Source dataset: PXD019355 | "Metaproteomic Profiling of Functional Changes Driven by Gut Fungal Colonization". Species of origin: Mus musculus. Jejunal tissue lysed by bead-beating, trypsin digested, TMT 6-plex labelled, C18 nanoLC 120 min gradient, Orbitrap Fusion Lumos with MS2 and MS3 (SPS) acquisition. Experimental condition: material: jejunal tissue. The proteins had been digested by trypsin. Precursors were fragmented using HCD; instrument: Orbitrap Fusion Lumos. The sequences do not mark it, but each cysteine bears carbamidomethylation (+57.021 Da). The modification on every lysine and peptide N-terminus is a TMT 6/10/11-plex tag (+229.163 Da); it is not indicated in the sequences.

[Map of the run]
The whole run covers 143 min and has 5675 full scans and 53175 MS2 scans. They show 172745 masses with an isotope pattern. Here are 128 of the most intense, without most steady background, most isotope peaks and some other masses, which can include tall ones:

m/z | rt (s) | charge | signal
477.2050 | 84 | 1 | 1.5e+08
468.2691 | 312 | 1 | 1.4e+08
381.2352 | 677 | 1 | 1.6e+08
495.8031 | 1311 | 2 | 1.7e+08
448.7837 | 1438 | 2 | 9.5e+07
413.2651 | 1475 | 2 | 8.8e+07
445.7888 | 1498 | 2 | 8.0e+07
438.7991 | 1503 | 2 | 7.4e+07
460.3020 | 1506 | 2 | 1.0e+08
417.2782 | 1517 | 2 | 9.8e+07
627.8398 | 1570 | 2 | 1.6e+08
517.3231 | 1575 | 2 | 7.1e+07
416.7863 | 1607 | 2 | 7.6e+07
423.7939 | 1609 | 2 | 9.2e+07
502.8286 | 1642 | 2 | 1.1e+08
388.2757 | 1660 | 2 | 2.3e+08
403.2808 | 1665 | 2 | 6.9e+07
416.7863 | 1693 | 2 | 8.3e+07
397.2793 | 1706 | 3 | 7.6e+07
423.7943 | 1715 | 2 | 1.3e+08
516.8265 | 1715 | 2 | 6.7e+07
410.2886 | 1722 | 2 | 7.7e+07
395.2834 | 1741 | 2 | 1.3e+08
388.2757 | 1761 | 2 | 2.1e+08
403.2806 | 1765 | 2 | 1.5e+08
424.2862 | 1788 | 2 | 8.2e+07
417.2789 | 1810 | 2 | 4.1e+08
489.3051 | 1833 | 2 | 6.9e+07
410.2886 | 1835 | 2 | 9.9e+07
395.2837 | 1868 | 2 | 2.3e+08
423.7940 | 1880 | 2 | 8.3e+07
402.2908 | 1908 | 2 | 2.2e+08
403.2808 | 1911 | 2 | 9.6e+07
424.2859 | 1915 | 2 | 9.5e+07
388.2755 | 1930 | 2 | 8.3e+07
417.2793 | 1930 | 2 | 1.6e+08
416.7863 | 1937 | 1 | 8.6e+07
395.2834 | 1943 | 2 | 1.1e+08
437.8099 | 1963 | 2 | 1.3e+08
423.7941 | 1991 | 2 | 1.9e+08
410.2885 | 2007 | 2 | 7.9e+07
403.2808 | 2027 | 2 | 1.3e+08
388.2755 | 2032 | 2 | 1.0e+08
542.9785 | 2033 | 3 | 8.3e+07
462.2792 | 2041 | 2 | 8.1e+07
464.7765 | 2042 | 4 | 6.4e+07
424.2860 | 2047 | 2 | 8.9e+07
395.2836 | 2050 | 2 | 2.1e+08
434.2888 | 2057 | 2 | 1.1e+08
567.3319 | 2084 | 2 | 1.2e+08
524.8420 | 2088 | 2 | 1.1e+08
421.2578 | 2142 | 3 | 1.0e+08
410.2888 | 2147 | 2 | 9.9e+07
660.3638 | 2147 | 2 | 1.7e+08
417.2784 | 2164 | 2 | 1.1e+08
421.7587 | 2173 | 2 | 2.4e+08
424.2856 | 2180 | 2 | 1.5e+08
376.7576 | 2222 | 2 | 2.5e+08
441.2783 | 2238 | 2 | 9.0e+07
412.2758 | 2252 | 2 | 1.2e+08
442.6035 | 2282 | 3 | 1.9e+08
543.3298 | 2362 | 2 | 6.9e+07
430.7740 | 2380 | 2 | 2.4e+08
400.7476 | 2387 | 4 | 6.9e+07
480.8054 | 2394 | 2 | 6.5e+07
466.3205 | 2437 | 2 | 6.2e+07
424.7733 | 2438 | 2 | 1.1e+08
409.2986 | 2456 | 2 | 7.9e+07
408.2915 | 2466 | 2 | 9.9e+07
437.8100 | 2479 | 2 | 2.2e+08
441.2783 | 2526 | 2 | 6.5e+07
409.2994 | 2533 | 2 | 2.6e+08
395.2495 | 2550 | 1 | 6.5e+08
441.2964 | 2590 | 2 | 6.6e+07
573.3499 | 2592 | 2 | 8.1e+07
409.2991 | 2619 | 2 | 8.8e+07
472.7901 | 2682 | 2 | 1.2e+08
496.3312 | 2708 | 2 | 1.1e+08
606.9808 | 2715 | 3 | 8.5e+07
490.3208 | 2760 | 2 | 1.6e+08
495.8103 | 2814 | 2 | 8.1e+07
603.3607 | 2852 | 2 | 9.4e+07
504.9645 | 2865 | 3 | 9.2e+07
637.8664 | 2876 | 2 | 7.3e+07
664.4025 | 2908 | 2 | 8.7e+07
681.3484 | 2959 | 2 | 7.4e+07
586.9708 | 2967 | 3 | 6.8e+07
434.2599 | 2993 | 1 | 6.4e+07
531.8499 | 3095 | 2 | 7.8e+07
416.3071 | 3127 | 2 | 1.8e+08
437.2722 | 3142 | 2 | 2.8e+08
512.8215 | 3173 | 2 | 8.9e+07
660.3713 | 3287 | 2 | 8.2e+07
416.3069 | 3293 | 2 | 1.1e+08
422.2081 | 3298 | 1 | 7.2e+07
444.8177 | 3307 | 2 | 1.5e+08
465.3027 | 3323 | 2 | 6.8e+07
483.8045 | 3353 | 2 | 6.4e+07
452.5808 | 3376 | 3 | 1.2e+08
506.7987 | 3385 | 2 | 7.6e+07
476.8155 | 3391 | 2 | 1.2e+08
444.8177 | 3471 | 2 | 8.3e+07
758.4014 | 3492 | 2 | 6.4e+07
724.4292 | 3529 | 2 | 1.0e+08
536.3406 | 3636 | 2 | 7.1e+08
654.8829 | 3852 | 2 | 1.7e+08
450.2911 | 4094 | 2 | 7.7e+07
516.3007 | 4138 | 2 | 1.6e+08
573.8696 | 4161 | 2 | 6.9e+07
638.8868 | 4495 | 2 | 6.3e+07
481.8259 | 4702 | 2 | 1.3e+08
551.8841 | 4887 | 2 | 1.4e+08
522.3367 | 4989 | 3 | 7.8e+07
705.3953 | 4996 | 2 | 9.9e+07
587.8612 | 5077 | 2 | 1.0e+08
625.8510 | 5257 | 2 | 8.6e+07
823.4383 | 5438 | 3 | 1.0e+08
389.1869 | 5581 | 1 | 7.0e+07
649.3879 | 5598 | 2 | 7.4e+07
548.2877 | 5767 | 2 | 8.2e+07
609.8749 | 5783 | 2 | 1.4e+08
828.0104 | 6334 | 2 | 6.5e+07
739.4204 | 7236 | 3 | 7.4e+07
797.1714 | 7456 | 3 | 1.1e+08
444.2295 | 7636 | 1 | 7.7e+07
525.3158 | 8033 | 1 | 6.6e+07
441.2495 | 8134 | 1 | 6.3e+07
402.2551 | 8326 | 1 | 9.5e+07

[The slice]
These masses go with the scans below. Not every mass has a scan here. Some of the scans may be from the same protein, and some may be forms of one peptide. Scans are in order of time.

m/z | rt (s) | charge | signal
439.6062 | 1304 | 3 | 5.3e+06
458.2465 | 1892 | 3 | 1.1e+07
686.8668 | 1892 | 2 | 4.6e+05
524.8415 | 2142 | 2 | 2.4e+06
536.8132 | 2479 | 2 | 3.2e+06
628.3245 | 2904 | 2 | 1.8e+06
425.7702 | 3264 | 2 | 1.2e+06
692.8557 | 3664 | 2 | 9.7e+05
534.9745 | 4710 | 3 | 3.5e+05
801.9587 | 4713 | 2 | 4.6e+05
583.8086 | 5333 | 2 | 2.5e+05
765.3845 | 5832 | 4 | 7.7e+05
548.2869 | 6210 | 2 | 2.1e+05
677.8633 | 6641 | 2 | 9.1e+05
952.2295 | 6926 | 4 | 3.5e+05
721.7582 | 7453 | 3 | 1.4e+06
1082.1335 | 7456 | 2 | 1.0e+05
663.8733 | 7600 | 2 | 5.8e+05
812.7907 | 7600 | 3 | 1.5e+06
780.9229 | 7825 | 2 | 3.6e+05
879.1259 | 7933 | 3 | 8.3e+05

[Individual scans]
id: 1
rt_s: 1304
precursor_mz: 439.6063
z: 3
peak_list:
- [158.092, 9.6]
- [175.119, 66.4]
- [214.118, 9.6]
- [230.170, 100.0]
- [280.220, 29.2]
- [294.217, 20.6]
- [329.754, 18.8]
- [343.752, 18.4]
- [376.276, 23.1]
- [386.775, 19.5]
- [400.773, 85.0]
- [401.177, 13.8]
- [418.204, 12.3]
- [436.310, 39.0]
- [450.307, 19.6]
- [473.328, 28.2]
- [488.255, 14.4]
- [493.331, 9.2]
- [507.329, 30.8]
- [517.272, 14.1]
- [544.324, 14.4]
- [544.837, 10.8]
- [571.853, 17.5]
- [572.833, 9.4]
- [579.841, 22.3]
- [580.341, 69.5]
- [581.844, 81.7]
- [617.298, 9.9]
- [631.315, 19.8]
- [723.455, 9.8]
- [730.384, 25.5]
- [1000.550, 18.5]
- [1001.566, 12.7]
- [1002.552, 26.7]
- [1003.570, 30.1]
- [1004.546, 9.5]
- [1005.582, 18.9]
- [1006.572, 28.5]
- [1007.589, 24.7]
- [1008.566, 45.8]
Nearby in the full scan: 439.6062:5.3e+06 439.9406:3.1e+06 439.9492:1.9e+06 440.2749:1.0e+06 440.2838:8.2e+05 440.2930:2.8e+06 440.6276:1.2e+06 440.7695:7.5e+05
Shortlist:
- KVNVNER (0.99)
Source protein: Amine oxidase [flavin-containing] A (Maoa, Q64133)
Marked peaks:
- 230.170: intact tag
- 400.773: b3^2
- 175.119: y1
- 507.329: b5^2
- 730.384: y6
- 294.217: b1^2
- 631.315: y5
- 450.307: b4^2
- 343.752: b2^2
- 571.853: b6^2
- 517.272: y4
- 401.177: y3-NH3
- 418.204: y3
- 158.092: y1-NH3

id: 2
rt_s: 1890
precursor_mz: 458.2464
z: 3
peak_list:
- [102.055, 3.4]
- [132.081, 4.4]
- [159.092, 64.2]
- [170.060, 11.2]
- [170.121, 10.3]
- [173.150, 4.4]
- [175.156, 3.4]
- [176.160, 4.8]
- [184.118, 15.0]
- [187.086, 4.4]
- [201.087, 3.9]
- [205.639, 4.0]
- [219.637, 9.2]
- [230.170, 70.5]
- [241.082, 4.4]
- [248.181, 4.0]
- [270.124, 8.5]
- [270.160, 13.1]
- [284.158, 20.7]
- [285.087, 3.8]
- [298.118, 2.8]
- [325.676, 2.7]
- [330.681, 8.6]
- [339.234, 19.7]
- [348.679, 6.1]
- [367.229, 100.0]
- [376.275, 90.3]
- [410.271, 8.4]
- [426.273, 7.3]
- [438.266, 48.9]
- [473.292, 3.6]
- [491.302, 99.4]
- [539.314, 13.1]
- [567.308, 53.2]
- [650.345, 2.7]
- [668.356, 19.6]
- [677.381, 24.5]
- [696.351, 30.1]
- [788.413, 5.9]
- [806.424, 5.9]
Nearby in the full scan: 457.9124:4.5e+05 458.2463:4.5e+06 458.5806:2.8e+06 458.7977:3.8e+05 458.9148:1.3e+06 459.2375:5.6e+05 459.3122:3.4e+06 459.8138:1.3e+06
Shortlist:
- HAEEWDK (0.99)
Source protein: Amine oxidase [flavin-containing] A (Maoa, Q64133)
Marked peaks:
- 367.229: b1
- 491.302: y2
- 376.275: y1
- 230.170: intact tag
- 159.092: imm W
- 567.308: b3
- 438.266: b2
- 696.351: b4
- 677.381: y3
- 284.158: b3^2
- 339.234: a1
- 668.356: a4
- 184.118: b1^2
- 539.314: a3
- 219.637: b2^2
- 330.681: y3-NH3^2
- 410.271: a2
- 348.679: b4^2
- 806.424: y4
- 788.413: y4-H2O
- 201.087: int(AE)
- 473.292: y2-H2O
- 102.055: imm E

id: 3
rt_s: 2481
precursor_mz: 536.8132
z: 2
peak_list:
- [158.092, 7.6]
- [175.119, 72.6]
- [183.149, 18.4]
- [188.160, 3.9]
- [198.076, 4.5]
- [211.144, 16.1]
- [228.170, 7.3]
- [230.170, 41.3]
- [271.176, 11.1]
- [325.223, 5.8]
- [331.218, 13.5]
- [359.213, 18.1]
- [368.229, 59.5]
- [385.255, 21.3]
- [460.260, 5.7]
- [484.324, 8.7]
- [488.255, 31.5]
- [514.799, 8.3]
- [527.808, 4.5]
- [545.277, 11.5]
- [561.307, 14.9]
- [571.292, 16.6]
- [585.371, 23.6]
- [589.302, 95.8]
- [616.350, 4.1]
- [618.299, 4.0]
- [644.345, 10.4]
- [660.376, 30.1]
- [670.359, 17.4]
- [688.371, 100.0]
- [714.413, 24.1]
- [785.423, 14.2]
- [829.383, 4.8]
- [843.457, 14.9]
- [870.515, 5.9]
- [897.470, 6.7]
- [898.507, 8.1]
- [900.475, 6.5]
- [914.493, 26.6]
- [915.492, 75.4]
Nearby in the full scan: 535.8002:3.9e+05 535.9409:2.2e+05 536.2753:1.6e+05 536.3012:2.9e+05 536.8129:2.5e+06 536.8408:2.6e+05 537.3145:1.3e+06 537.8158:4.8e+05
Shortlist:
- EETVPLR (0.99)
Source protein: Proteasome subunit beta type-1 (Psmb1, O09061)
Marked peaks:
- 688.371: b4
- 589.302: b3
- 175.119: y1
- 368.229: y3-NH3
- 230.170: intact tag
- 488.255: b2
- 660.376: a4
- 714.413: y6
- 585.371: y5
- 385.255: y3
- 183.149: int(PL-CO)
- 359.213: b1
- 670.359: b4-H2O
- 571.292: b3-H2O
- 211.144: int(PL)
- 561.307: a3
- 785.423: b5
- 331.218: a1
- 271.176: y2-NH3
- 484.324: y4
- 898.507: b6
- 158.092: y1-NH3
- 870.515: a6
- 460.260: a2
- 527.808: prec-H2O^2

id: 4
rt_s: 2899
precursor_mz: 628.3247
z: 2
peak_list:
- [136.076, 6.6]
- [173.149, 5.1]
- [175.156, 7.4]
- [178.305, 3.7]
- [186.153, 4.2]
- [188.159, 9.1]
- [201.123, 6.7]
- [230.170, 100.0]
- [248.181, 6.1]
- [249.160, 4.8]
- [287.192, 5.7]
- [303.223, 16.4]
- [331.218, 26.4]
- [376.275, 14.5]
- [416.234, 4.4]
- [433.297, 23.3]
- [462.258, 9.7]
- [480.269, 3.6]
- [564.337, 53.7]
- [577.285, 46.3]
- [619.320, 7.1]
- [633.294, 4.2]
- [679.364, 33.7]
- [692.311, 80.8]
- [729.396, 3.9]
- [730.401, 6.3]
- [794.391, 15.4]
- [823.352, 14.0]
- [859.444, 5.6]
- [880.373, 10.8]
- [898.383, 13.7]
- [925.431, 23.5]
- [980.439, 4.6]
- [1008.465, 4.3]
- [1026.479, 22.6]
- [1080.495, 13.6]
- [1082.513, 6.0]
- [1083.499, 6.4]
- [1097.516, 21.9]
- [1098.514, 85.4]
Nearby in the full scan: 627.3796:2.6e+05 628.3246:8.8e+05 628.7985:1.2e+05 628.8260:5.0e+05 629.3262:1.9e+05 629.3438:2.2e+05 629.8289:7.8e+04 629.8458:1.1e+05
Shortlist:
- TMDDMGK (0.99)
Source protein: Amine oxidase [flavin-containing] A (Maoa, Q64133)
Marked peaks:
- 230.170: intact tag
- 692.311: b4
- 564.337: y3
- 577.285: b3
- 679.364: y4
- 331.218: b1
- 925.431: y6
- 433.297: y2
- 303.223: a1
- 794.391: y5
- 376.275: y1
- 823.352: b5
- 880.373: b6
- 462.258: b2
- 619.320: prec-H2O^2

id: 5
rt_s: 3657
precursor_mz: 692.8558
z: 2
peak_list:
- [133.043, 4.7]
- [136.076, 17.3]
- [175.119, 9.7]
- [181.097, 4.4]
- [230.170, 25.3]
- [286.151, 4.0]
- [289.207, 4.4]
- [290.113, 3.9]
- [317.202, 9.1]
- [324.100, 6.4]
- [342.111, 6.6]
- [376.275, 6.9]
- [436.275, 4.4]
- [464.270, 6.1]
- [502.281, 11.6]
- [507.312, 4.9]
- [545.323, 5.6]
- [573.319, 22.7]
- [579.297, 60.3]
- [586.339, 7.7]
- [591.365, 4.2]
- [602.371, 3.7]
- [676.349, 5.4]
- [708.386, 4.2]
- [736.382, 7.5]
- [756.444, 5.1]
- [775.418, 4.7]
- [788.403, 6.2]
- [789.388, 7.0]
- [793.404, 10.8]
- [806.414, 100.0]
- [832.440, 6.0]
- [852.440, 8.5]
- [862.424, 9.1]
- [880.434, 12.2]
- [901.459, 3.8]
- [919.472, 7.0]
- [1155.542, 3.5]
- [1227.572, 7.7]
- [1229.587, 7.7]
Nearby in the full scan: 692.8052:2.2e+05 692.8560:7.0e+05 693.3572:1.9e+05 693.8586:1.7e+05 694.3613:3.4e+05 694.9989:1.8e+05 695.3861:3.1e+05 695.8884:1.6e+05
Shortlist:
- SFDPVGSYQR (0.99)
Source protein: Proteasome subunit beta type-1 (Psmb1, O09061)
Marked peaks:
- 806.414: y7
- 579.297: b3
- 230.170: intact tag
- 136.076: imm Y
- 175.119: y1
- 317.202: b1
- 789.388: y7-NH3
- 919.472: b7
- 788.403: y7-H2O
- 464.270: b2
- 832.440: b6
- 676.349: b4
- 775.418: b5
- 289.207: a1
- 436.275: a2
- 286.151: y2-NH3
- 901.459: b7-H2O

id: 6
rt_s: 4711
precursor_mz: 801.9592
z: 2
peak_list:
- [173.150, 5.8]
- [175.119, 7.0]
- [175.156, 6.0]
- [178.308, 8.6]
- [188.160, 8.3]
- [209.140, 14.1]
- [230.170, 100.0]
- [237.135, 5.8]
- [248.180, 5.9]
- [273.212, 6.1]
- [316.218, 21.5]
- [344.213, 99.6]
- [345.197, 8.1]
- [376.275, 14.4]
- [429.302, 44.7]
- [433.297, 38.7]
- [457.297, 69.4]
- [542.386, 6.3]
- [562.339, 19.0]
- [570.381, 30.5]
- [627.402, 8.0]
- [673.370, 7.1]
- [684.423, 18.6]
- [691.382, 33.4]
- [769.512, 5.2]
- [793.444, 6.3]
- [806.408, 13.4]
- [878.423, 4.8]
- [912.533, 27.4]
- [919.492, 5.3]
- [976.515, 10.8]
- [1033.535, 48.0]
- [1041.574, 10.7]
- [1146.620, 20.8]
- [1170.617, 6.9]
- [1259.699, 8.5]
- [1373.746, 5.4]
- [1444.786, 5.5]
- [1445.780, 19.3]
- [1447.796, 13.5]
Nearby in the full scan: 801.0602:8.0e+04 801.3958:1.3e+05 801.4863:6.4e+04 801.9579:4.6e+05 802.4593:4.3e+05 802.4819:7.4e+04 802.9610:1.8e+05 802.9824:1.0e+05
Shortlist:
- NIIGGLDEEGK (0.99)
Source protein: Proteasome subunit beta type-1 (Psmb1, O09061)
Marked peaks:
- 230.170: intact tag
- 344.213: b1
- 457.297: b2
- 1033.535: y8
- 429.302: a2
- 433.297: y2
- 691.382: y4
- 570.381: b3
- 912.533: b7
- 316.218: a1
- 1146.620: y9
- 562.339: y3
- 684.423: b5
- 376.275: y1
- 806.408: y5
- 976.515: y7
- 1041.574: b8
- 1259.699: y10
- 627.402: b4
- 673.370: y4-H2O
- 1170.617: b9
- 542.386: a3
- 793.444: prec-NH3^2
- 919.492: y6

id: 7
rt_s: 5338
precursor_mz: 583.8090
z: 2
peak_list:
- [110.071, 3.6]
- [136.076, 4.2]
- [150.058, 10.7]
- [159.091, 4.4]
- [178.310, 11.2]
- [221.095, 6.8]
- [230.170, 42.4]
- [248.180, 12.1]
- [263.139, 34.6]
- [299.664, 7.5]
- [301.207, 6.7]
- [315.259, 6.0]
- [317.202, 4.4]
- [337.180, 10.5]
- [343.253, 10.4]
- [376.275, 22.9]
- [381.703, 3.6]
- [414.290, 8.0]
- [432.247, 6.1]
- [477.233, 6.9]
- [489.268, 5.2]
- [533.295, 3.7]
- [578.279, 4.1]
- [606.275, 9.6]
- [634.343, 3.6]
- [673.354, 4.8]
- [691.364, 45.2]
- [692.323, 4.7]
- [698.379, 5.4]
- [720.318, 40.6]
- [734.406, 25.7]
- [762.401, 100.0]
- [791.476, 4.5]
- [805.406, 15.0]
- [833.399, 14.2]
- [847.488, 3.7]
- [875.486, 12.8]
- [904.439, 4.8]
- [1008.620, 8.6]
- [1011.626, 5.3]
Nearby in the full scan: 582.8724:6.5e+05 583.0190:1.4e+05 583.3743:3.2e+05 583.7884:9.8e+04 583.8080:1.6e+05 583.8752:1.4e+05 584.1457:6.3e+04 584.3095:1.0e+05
Shortlist:
- AMTTGAIAAM (0.99)
Source protein: Proteasome subunit beta type-1 (Psmb1, O09061)
Marked peaks:
- 762.401: b6
- 691.364: b5
- 230.170: intact tag
- 734.406: a6
- 875.486: b7
- 150.058: y1
- 221.095: y2
- 301.207: b1
- 432.247: b2
- 673.354: b5-H2O
- 847.488: a7
- 533.295: b3
- 634.343: b4

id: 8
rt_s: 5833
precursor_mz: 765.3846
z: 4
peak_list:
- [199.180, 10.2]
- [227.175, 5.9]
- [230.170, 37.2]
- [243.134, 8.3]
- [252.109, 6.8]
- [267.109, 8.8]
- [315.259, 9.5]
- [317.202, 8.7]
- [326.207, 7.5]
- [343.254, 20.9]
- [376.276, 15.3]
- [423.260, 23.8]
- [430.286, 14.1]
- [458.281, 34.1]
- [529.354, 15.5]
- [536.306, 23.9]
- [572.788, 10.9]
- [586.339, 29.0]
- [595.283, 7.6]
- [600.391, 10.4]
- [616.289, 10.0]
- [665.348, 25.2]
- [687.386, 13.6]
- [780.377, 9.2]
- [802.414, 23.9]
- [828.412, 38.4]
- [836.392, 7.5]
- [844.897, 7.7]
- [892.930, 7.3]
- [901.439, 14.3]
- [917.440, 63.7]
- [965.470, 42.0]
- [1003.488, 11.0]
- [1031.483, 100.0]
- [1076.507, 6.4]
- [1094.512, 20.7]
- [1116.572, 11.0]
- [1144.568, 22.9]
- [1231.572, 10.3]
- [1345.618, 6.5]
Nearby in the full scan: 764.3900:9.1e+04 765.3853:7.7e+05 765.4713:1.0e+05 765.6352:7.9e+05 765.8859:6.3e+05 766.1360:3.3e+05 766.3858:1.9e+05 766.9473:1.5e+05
Shortlist:
- IDQTDDNIIIETLNHEHYECK (0.99)
Source protein: Amine oxidase [flavin-containing] A (Maoa, Q64133)
Marked peaks:
- 1031.483: b7
- 917.440: b6
- 965.470: y5
- 828.412: y4
- 230.170: intact tag
- 458.281: b2
- 586.339: b3
- 665.348: y3
- 536.306: y2
- 802.414: b5
- 1144.568: b8
- 343.254: b1
- 1094.512: y6
- 376.276: y1
- 901.439: y12^2
- 430.286: a2
- 687.386: b4
- 1116.572: a8
- 1003.488: a7
- 1231.572: y7
- 199.180: int(II-CO)
- 616.289: y7^2
- 315.259: a1
- 780.377: y10^2
- 267.109: int(HE)
- 243.134: int(IE)
- 844.897: y11^2
- 836.392: y11-NH3^2
- 892.930: y12-NH3^2
- 252.109: int(NH)
- 1345.618: y8
- 1076.507: y6-H2O
- 227.175: int(II)

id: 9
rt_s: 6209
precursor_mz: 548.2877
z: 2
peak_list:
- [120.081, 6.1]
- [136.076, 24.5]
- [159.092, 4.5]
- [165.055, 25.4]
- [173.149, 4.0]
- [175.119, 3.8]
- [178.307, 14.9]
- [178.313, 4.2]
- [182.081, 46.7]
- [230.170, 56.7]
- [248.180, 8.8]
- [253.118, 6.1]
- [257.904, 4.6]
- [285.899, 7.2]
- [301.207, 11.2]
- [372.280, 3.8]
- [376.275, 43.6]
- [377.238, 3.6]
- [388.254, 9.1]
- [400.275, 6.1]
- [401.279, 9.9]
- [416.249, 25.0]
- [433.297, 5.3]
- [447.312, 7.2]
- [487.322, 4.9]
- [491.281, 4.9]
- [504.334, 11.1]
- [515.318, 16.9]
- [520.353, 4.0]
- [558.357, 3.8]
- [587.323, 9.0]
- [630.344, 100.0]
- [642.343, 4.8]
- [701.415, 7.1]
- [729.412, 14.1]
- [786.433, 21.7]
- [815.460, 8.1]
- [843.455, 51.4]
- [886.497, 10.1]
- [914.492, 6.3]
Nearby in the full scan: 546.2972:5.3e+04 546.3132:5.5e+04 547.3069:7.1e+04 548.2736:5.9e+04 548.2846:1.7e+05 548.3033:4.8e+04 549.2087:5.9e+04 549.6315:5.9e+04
Shortlist:
- WVDVGGAY (0.99)
Source protein: Amine oxidase [flavin-containing] A (Maoa, Q64133)
Marked peaks:
- 630.344: b3
- 230.170: intact tag
- 843.455: b6
- 182.081: y1
- 416.249: b1
- 136.076: imm Y
- 786.433: b5
- 515.318: b2
- 729.412: b4
- 886.497: a7
- 388.254: a1
- 815.460: a6
- 701.415: a4
- 914.492: b7
- 253.118: y2
- 487.322: a2
- 159.092: imm W

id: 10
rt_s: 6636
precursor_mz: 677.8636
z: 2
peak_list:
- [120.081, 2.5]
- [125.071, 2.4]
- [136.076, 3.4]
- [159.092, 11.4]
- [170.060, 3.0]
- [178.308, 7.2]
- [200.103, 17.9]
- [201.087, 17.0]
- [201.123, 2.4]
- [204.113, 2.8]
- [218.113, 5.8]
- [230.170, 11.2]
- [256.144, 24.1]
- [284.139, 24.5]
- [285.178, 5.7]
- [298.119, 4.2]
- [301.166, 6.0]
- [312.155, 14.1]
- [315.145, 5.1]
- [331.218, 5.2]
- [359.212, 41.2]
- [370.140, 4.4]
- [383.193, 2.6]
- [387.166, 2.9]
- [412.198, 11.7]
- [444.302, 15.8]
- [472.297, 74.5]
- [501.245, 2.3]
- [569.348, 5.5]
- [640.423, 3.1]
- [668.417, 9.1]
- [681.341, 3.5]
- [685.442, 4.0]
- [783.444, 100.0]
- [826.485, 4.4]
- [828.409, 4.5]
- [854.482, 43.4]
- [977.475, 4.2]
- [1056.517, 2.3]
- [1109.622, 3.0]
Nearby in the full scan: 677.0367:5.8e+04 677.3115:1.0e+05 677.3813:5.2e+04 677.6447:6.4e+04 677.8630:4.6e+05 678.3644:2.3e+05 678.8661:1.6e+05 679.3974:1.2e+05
Shortlist:
- EIPVDAPWQA (0.99)
Source protein: Amine oxidase [flavin-containing] A (Maoa, Q64133)
Marked peaks:
- 783.444: b5
- 472.297: b2
- 854.482: b6
- 359.212: b1
- 284.139: int(PW)
- 256.144: int(PW-CO)
- 200.103: y2-H2O
- 201.087: y2-NH3
- 444.302: a2
- 312.155: int(PVD)
- 412.198: int(PWQ)
- 159.092: imm W
- 230.170: intact tag
- 668.417: b4
- 218.113: y2
- 569.348: b3
- 331.218: a1
- 315.145: int(WQ)
- 826.485: a6
- 640.423: a4
- 387.166: y3-NH3
- 383.193: int(PVDA)
- 501.245: y4

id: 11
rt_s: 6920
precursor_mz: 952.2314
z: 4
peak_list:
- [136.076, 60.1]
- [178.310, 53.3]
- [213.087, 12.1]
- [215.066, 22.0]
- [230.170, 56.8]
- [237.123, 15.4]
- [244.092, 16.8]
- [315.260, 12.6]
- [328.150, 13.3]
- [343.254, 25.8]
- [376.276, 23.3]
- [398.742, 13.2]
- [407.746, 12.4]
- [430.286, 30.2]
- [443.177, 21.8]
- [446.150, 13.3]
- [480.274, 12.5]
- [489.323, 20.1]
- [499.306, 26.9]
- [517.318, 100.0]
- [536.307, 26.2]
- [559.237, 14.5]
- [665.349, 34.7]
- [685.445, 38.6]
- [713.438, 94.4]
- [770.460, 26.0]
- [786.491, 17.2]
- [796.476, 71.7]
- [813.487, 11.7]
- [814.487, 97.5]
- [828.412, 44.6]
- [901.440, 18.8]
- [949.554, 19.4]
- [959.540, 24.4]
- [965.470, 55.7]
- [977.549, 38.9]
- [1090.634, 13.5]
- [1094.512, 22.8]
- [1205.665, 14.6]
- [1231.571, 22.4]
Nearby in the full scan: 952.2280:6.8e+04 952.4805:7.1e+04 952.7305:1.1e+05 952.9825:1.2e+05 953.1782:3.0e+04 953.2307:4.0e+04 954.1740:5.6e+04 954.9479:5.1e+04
Relative to scan 8, the neutral mass is about 747.39 Da heavier. Recurring here: scan 8's y1, y2, y3, y4, y5, y6, y7 and y12^2. Moved by the same mass: that scan's b2 to 1205.665 (b9 here).
Shortlist:
- LSSPVTYIDQTDDNIIIETLNHEHYECK (0.99)
Source protein: Amine oxidase [flavin-containing] A (Maoa, Q64133)
Marked peaks:
- 517.318: b3
- 814.487: b6
- 713.438: b5
- 796.476: b6-H2O
- 136.076: imm Y
- 230.170: intact tag
- 965.470: y5
- 828.412: y4
- 977.549: b7
- 685.445: a5
- 665.349: y3
- 430.286: b2
- 499.306: b3-H2O
- 536.307: y2
- 343.254: b1
- 959.540: b7-H2O
- 376.276: y1
- 1094.512: y6
- 1231.571: y7
- 489.323: a3
- 949.554: a7
- 901.440: y12^2
- 786.491: a6
- 244.092: int(DQ)
- 1205.665: b9
- 1090.634: b8
- 446.150: int(TDDN)
- 315.260: a1

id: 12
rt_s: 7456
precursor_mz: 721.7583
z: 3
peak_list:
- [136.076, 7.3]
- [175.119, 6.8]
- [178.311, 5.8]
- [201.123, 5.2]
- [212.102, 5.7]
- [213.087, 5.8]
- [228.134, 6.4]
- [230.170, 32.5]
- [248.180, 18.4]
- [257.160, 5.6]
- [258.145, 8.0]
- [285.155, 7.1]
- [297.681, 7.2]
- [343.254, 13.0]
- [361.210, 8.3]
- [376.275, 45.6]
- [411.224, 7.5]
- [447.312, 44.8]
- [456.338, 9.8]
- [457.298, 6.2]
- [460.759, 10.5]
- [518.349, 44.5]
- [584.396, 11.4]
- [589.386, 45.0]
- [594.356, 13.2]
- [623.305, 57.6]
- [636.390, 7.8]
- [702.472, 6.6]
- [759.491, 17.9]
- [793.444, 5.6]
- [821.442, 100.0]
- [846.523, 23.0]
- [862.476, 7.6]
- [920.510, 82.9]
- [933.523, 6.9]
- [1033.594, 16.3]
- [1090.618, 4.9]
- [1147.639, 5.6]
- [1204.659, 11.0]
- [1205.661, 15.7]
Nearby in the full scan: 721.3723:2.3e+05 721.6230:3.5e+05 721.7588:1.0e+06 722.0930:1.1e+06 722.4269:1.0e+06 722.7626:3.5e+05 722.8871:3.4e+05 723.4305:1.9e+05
Shortlist:
- MFDVVVIGGGISGLAAAK (0.99)
Source protein: Amine oxidase [flavin-containing] A (Maoa, Q64133)
Marked peaks:
- 821.442: b5
- 920.510: b6
- 623.305: b3
- 376.275: y1
- 589.386: y4
- 447.312: y2
- 518.349: y3
- 230.170: intact tag
- 846.523: y7
- 759.491: y6
- 1033.594: b7
- 1205.661: b10 isotope
- 1204.659: b10
- 361.210: b1
- 258.145: int(GIS)
- 285.155: int(IGGG)
- 702.472: y5
- 228.134: int(IGG)
- 1147.639: b9
- 793.444: a5
- 201.123: int(IS)
- 1090.618: b8

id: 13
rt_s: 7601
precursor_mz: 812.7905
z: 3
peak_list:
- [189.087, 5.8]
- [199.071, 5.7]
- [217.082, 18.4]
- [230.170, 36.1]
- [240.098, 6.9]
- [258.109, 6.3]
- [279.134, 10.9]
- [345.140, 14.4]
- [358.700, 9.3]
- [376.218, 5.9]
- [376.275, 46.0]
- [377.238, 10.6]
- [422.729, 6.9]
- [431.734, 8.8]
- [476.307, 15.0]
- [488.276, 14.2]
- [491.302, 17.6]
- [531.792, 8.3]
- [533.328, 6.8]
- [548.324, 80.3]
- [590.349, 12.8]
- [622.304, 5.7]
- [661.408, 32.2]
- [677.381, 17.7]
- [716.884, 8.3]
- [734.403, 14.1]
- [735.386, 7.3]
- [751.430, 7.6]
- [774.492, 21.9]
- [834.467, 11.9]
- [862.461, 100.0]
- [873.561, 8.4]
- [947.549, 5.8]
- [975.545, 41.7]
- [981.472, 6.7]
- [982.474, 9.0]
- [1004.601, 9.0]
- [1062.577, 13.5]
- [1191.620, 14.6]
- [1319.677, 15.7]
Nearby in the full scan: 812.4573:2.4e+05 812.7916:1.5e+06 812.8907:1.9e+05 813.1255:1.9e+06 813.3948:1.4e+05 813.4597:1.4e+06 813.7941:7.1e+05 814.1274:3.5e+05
Shortlist:
- FVGGSGQISEQIMVLLGDK (0.99)
Source protein: Amine oxidase [flavin-containing] A (Maoa, Q64133)
Marked peaks:
- 862.461: b7
- 548.324: y3
- 376.275: y1
- 975.545: b8
- 230.170: intact tag
- 661.408: y4
- 774.492: y5
- 217.082: int(SE)
- 677.381: b5
- 491.302: y2
- 1319.677: b11
- 476.307: b2
- 1191.620: b10
- 345.140: int(SEQ)
- 734.403: b6
- 1062.577: b9
- 590.349: b4
- 834.467: a7
- 377.238: b1
- 1004.601: y7
- 873.561: y6
- 240.098: int(EQ-H2O)
- 533.328: b3
- 258.109: int(EQ)
- 189.087: int(SE-CO)
- 947.549: a8
- 199.071: int(SE-H2O)

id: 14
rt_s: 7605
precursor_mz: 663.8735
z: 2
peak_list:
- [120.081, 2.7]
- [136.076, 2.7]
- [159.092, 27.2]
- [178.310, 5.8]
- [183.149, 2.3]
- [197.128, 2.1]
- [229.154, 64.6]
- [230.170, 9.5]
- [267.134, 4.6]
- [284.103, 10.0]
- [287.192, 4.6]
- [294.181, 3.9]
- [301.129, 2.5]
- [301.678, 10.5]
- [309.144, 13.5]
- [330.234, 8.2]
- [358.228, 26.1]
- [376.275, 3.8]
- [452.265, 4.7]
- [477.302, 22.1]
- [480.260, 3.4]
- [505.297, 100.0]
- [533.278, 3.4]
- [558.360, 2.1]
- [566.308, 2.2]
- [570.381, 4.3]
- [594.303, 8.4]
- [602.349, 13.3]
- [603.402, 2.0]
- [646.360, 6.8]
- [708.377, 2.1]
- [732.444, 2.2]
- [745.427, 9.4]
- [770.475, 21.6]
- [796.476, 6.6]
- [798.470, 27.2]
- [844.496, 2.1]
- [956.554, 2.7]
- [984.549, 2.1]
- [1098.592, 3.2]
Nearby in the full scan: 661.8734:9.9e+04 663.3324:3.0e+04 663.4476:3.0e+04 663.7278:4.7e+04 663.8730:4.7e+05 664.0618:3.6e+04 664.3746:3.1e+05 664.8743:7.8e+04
Shortlist:
- GAFPPVWNPL (0.99)
Source protein: Amine oxidase [flavin-containing] A (Maoa, Q64133)
Marked peaks:
- 505.297: b3
- 229.154: y2
- 159.092: imm W
- 798.470: b6
- 358.228: b2
- 477.302: a3
- 770.475: a6
- 602.349: b4
- 230.170: intact tag
- 594.303: int(PPVWN)
- 330.234: a2
- 287.192: b1
- 294.181: int(PPV)
- 480.260: int(PPVW)
- 1098.592: b8
- 956.554: a7
- 120.081: imm F
- 301.129: int(WN)
- 197.128: int(PV)
- 708.377: y6-NH3
- 984.549: b7

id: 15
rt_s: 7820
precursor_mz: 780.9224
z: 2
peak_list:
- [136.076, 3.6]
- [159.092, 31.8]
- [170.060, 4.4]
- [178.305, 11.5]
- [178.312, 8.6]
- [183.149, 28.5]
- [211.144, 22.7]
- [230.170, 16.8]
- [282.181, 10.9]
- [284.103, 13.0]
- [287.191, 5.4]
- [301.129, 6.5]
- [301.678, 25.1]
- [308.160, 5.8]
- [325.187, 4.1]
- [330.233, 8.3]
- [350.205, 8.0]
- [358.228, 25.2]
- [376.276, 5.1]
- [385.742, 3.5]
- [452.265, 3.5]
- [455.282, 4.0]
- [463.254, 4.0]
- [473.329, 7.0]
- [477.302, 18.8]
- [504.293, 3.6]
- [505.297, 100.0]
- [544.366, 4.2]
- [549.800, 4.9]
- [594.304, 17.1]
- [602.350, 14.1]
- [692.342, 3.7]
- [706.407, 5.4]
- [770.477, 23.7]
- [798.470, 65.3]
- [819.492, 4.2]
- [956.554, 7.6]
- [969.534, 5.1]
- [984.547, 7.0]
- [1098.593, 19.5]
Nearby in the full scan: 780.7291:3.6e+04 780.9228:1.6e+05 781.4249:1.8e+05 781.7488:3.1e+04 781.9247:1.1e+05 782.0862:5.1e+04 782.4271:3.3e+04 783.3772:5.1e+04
Against scan 14, the neutral mass is about 234.10 Da heavier. Recurring here: that scan's b1, b2, b3, b4, b6, b7 and b8. Shifted by that mass: scan 14's y2 to 463.254 (y4 here).
Shortlist:
- GAFPPVWNPLAY (0.99)
Source protein: Amine oxidase [flavin-containing] A (Maoa, Q64133)
Marked peaks:
- 505.297: b3
- 798.470: b6
- 159.092: imm W
- 183.149: int(PL-CO)
- 358.228: b2
- 770.477: a6
- 211.144: int(PL)
- 1098.593: b8
- 477.302: a3
- 594.304: int(PPVWN)
- 230.170: intact tag
- 602.350: b4
- 282.181: int(PLA)
- 330.233: a2
- 956.554: a7
- 984.547: b7
- 301.129: int(WN)
- 287.191: b1
- 325.187: int(NPL)
- 463.254: y4
- 136.076: imm Y

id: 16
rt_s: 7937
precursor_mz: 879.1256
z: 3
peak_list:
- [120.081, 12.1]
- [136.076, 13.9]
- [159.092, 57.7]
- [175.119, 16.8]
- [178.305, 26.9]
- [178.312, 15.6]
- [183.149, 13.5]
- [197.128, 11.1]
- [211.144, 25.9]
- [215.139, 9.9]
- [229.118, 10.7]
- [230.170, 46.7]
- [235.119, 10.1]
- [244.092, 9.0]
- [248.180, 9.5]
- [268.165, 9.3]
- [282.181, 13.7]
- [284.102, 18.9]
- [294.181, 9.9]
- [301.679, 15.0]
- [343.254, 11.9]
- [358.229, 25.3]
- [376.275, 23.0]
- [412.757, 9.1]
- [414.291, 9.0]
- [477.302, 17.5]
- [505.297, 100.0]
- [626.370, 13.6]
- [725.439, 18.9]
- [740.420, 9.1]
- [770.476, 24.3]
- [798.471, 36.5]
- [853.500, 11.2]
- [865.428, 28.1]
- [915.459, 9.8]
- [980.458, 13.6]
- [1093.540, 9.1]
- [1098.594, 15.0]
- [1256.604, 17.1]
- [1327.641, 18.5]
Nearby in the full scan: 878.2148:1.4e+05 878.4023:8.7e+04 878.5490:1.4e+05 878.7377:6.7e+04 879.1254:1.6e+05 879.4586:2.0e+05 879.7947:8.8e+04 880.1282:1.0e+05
Relative to scan 15, this peptide measures about 1074.52 Da heavier. Recurring here: scan 15's b2, b3, b6 and b8.
Shortlist:
- GAFPPVWNPLAYLDYNNLWR (0.99)
Source protein: Amine oxidase [flavin-containing] A (Maoa, Q64133)
Marked peaks:
- 505.297: b3
- 159.092: imm W
- 230.170: intact tag
- 798.471: b6
- 865.428: y6
- 211.144: int(PL)
- 358.229: b2
- 770.476: a6
- 1327.641: y10
- 477.302: a3
- 1256.604: y9
- 175.119: y1
- 1098.594: b8
- 136.076: imm Y
- 282.181: int(PLA)
- 980.458: y7
- 183.149: int(PL-CO)
- 120.081: imm F
- 197.128: int(PV)
- 229.118: int(LD)
- 294.181: int(PPV)
- 1093.540: y8

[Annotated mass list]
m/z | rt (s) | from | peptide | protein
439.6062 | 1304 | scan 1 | KVNVNER | Maoa
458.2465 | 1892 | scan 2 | HAEEWDK | Maoa
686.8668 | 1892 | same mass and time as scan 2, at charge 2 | HAEEWDK | Maoa
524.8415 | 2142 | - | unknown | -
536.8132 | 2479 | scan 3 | EETVPLR | Psmb1
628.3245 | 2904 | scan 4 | TMDDMGK | Maoa
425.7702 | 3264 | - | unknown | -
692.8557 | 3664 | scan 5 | SFDPVGSYQR | Psmb1
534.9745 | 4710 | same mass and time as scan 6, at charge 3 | NIIGGLDEEGK | Psmb1
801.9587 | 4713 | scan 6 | NIIGGLDEEGK | Psmb1
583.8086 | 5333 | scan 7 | AMTTGAIAAM | Psmb1
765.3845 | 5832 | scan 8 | IDQTDDNIIIETLNHEHYECK | Maoa
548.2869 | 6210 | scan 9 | WVDVGGAY | Maoa
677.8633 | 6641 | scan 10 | EIPVDAPWQA | Maoa
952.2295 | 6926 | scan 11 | LSSPVTYIDQTDDNIIIETLNHEHYECK | Maoa
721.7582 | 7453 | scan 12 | MFDVVVIGGGISGLAAAK | Maoa
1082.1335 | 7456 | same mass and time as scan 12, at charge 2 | MFDVVVIGGGISGLAAAK | Maoa
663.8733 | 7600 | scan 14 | GAFPPVWNPL | Maoa
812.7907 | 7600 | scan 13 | FVGGSGQISEQIMVLLGDK | Maoa
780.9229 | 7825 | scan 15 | GAFPPVWNPLAY | Maoa
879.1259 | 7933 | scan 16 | GAFPPVWNPLAYLDYNNLWR | Maoa

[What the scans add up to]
- Scans 1, 2, 4, 8, 9, 10, 11, 12, 13, 14, 15 and 16: 12 peptides of Amine oxidase [flavin-containing] A (Maoa, Q64133). These scans cover residues 13-30, 62-69, 90-96, 110-146, 148-154, 219-237 and 240-267 of its 526 residues.
- Scans 3, 5, 6 and 7: 4 peptides of Proteasome subunit beta type-1 (Psmb1, O09061). These scans cover residues 109-118, 135-145, 150-159 and 232-238 of its 240 residues.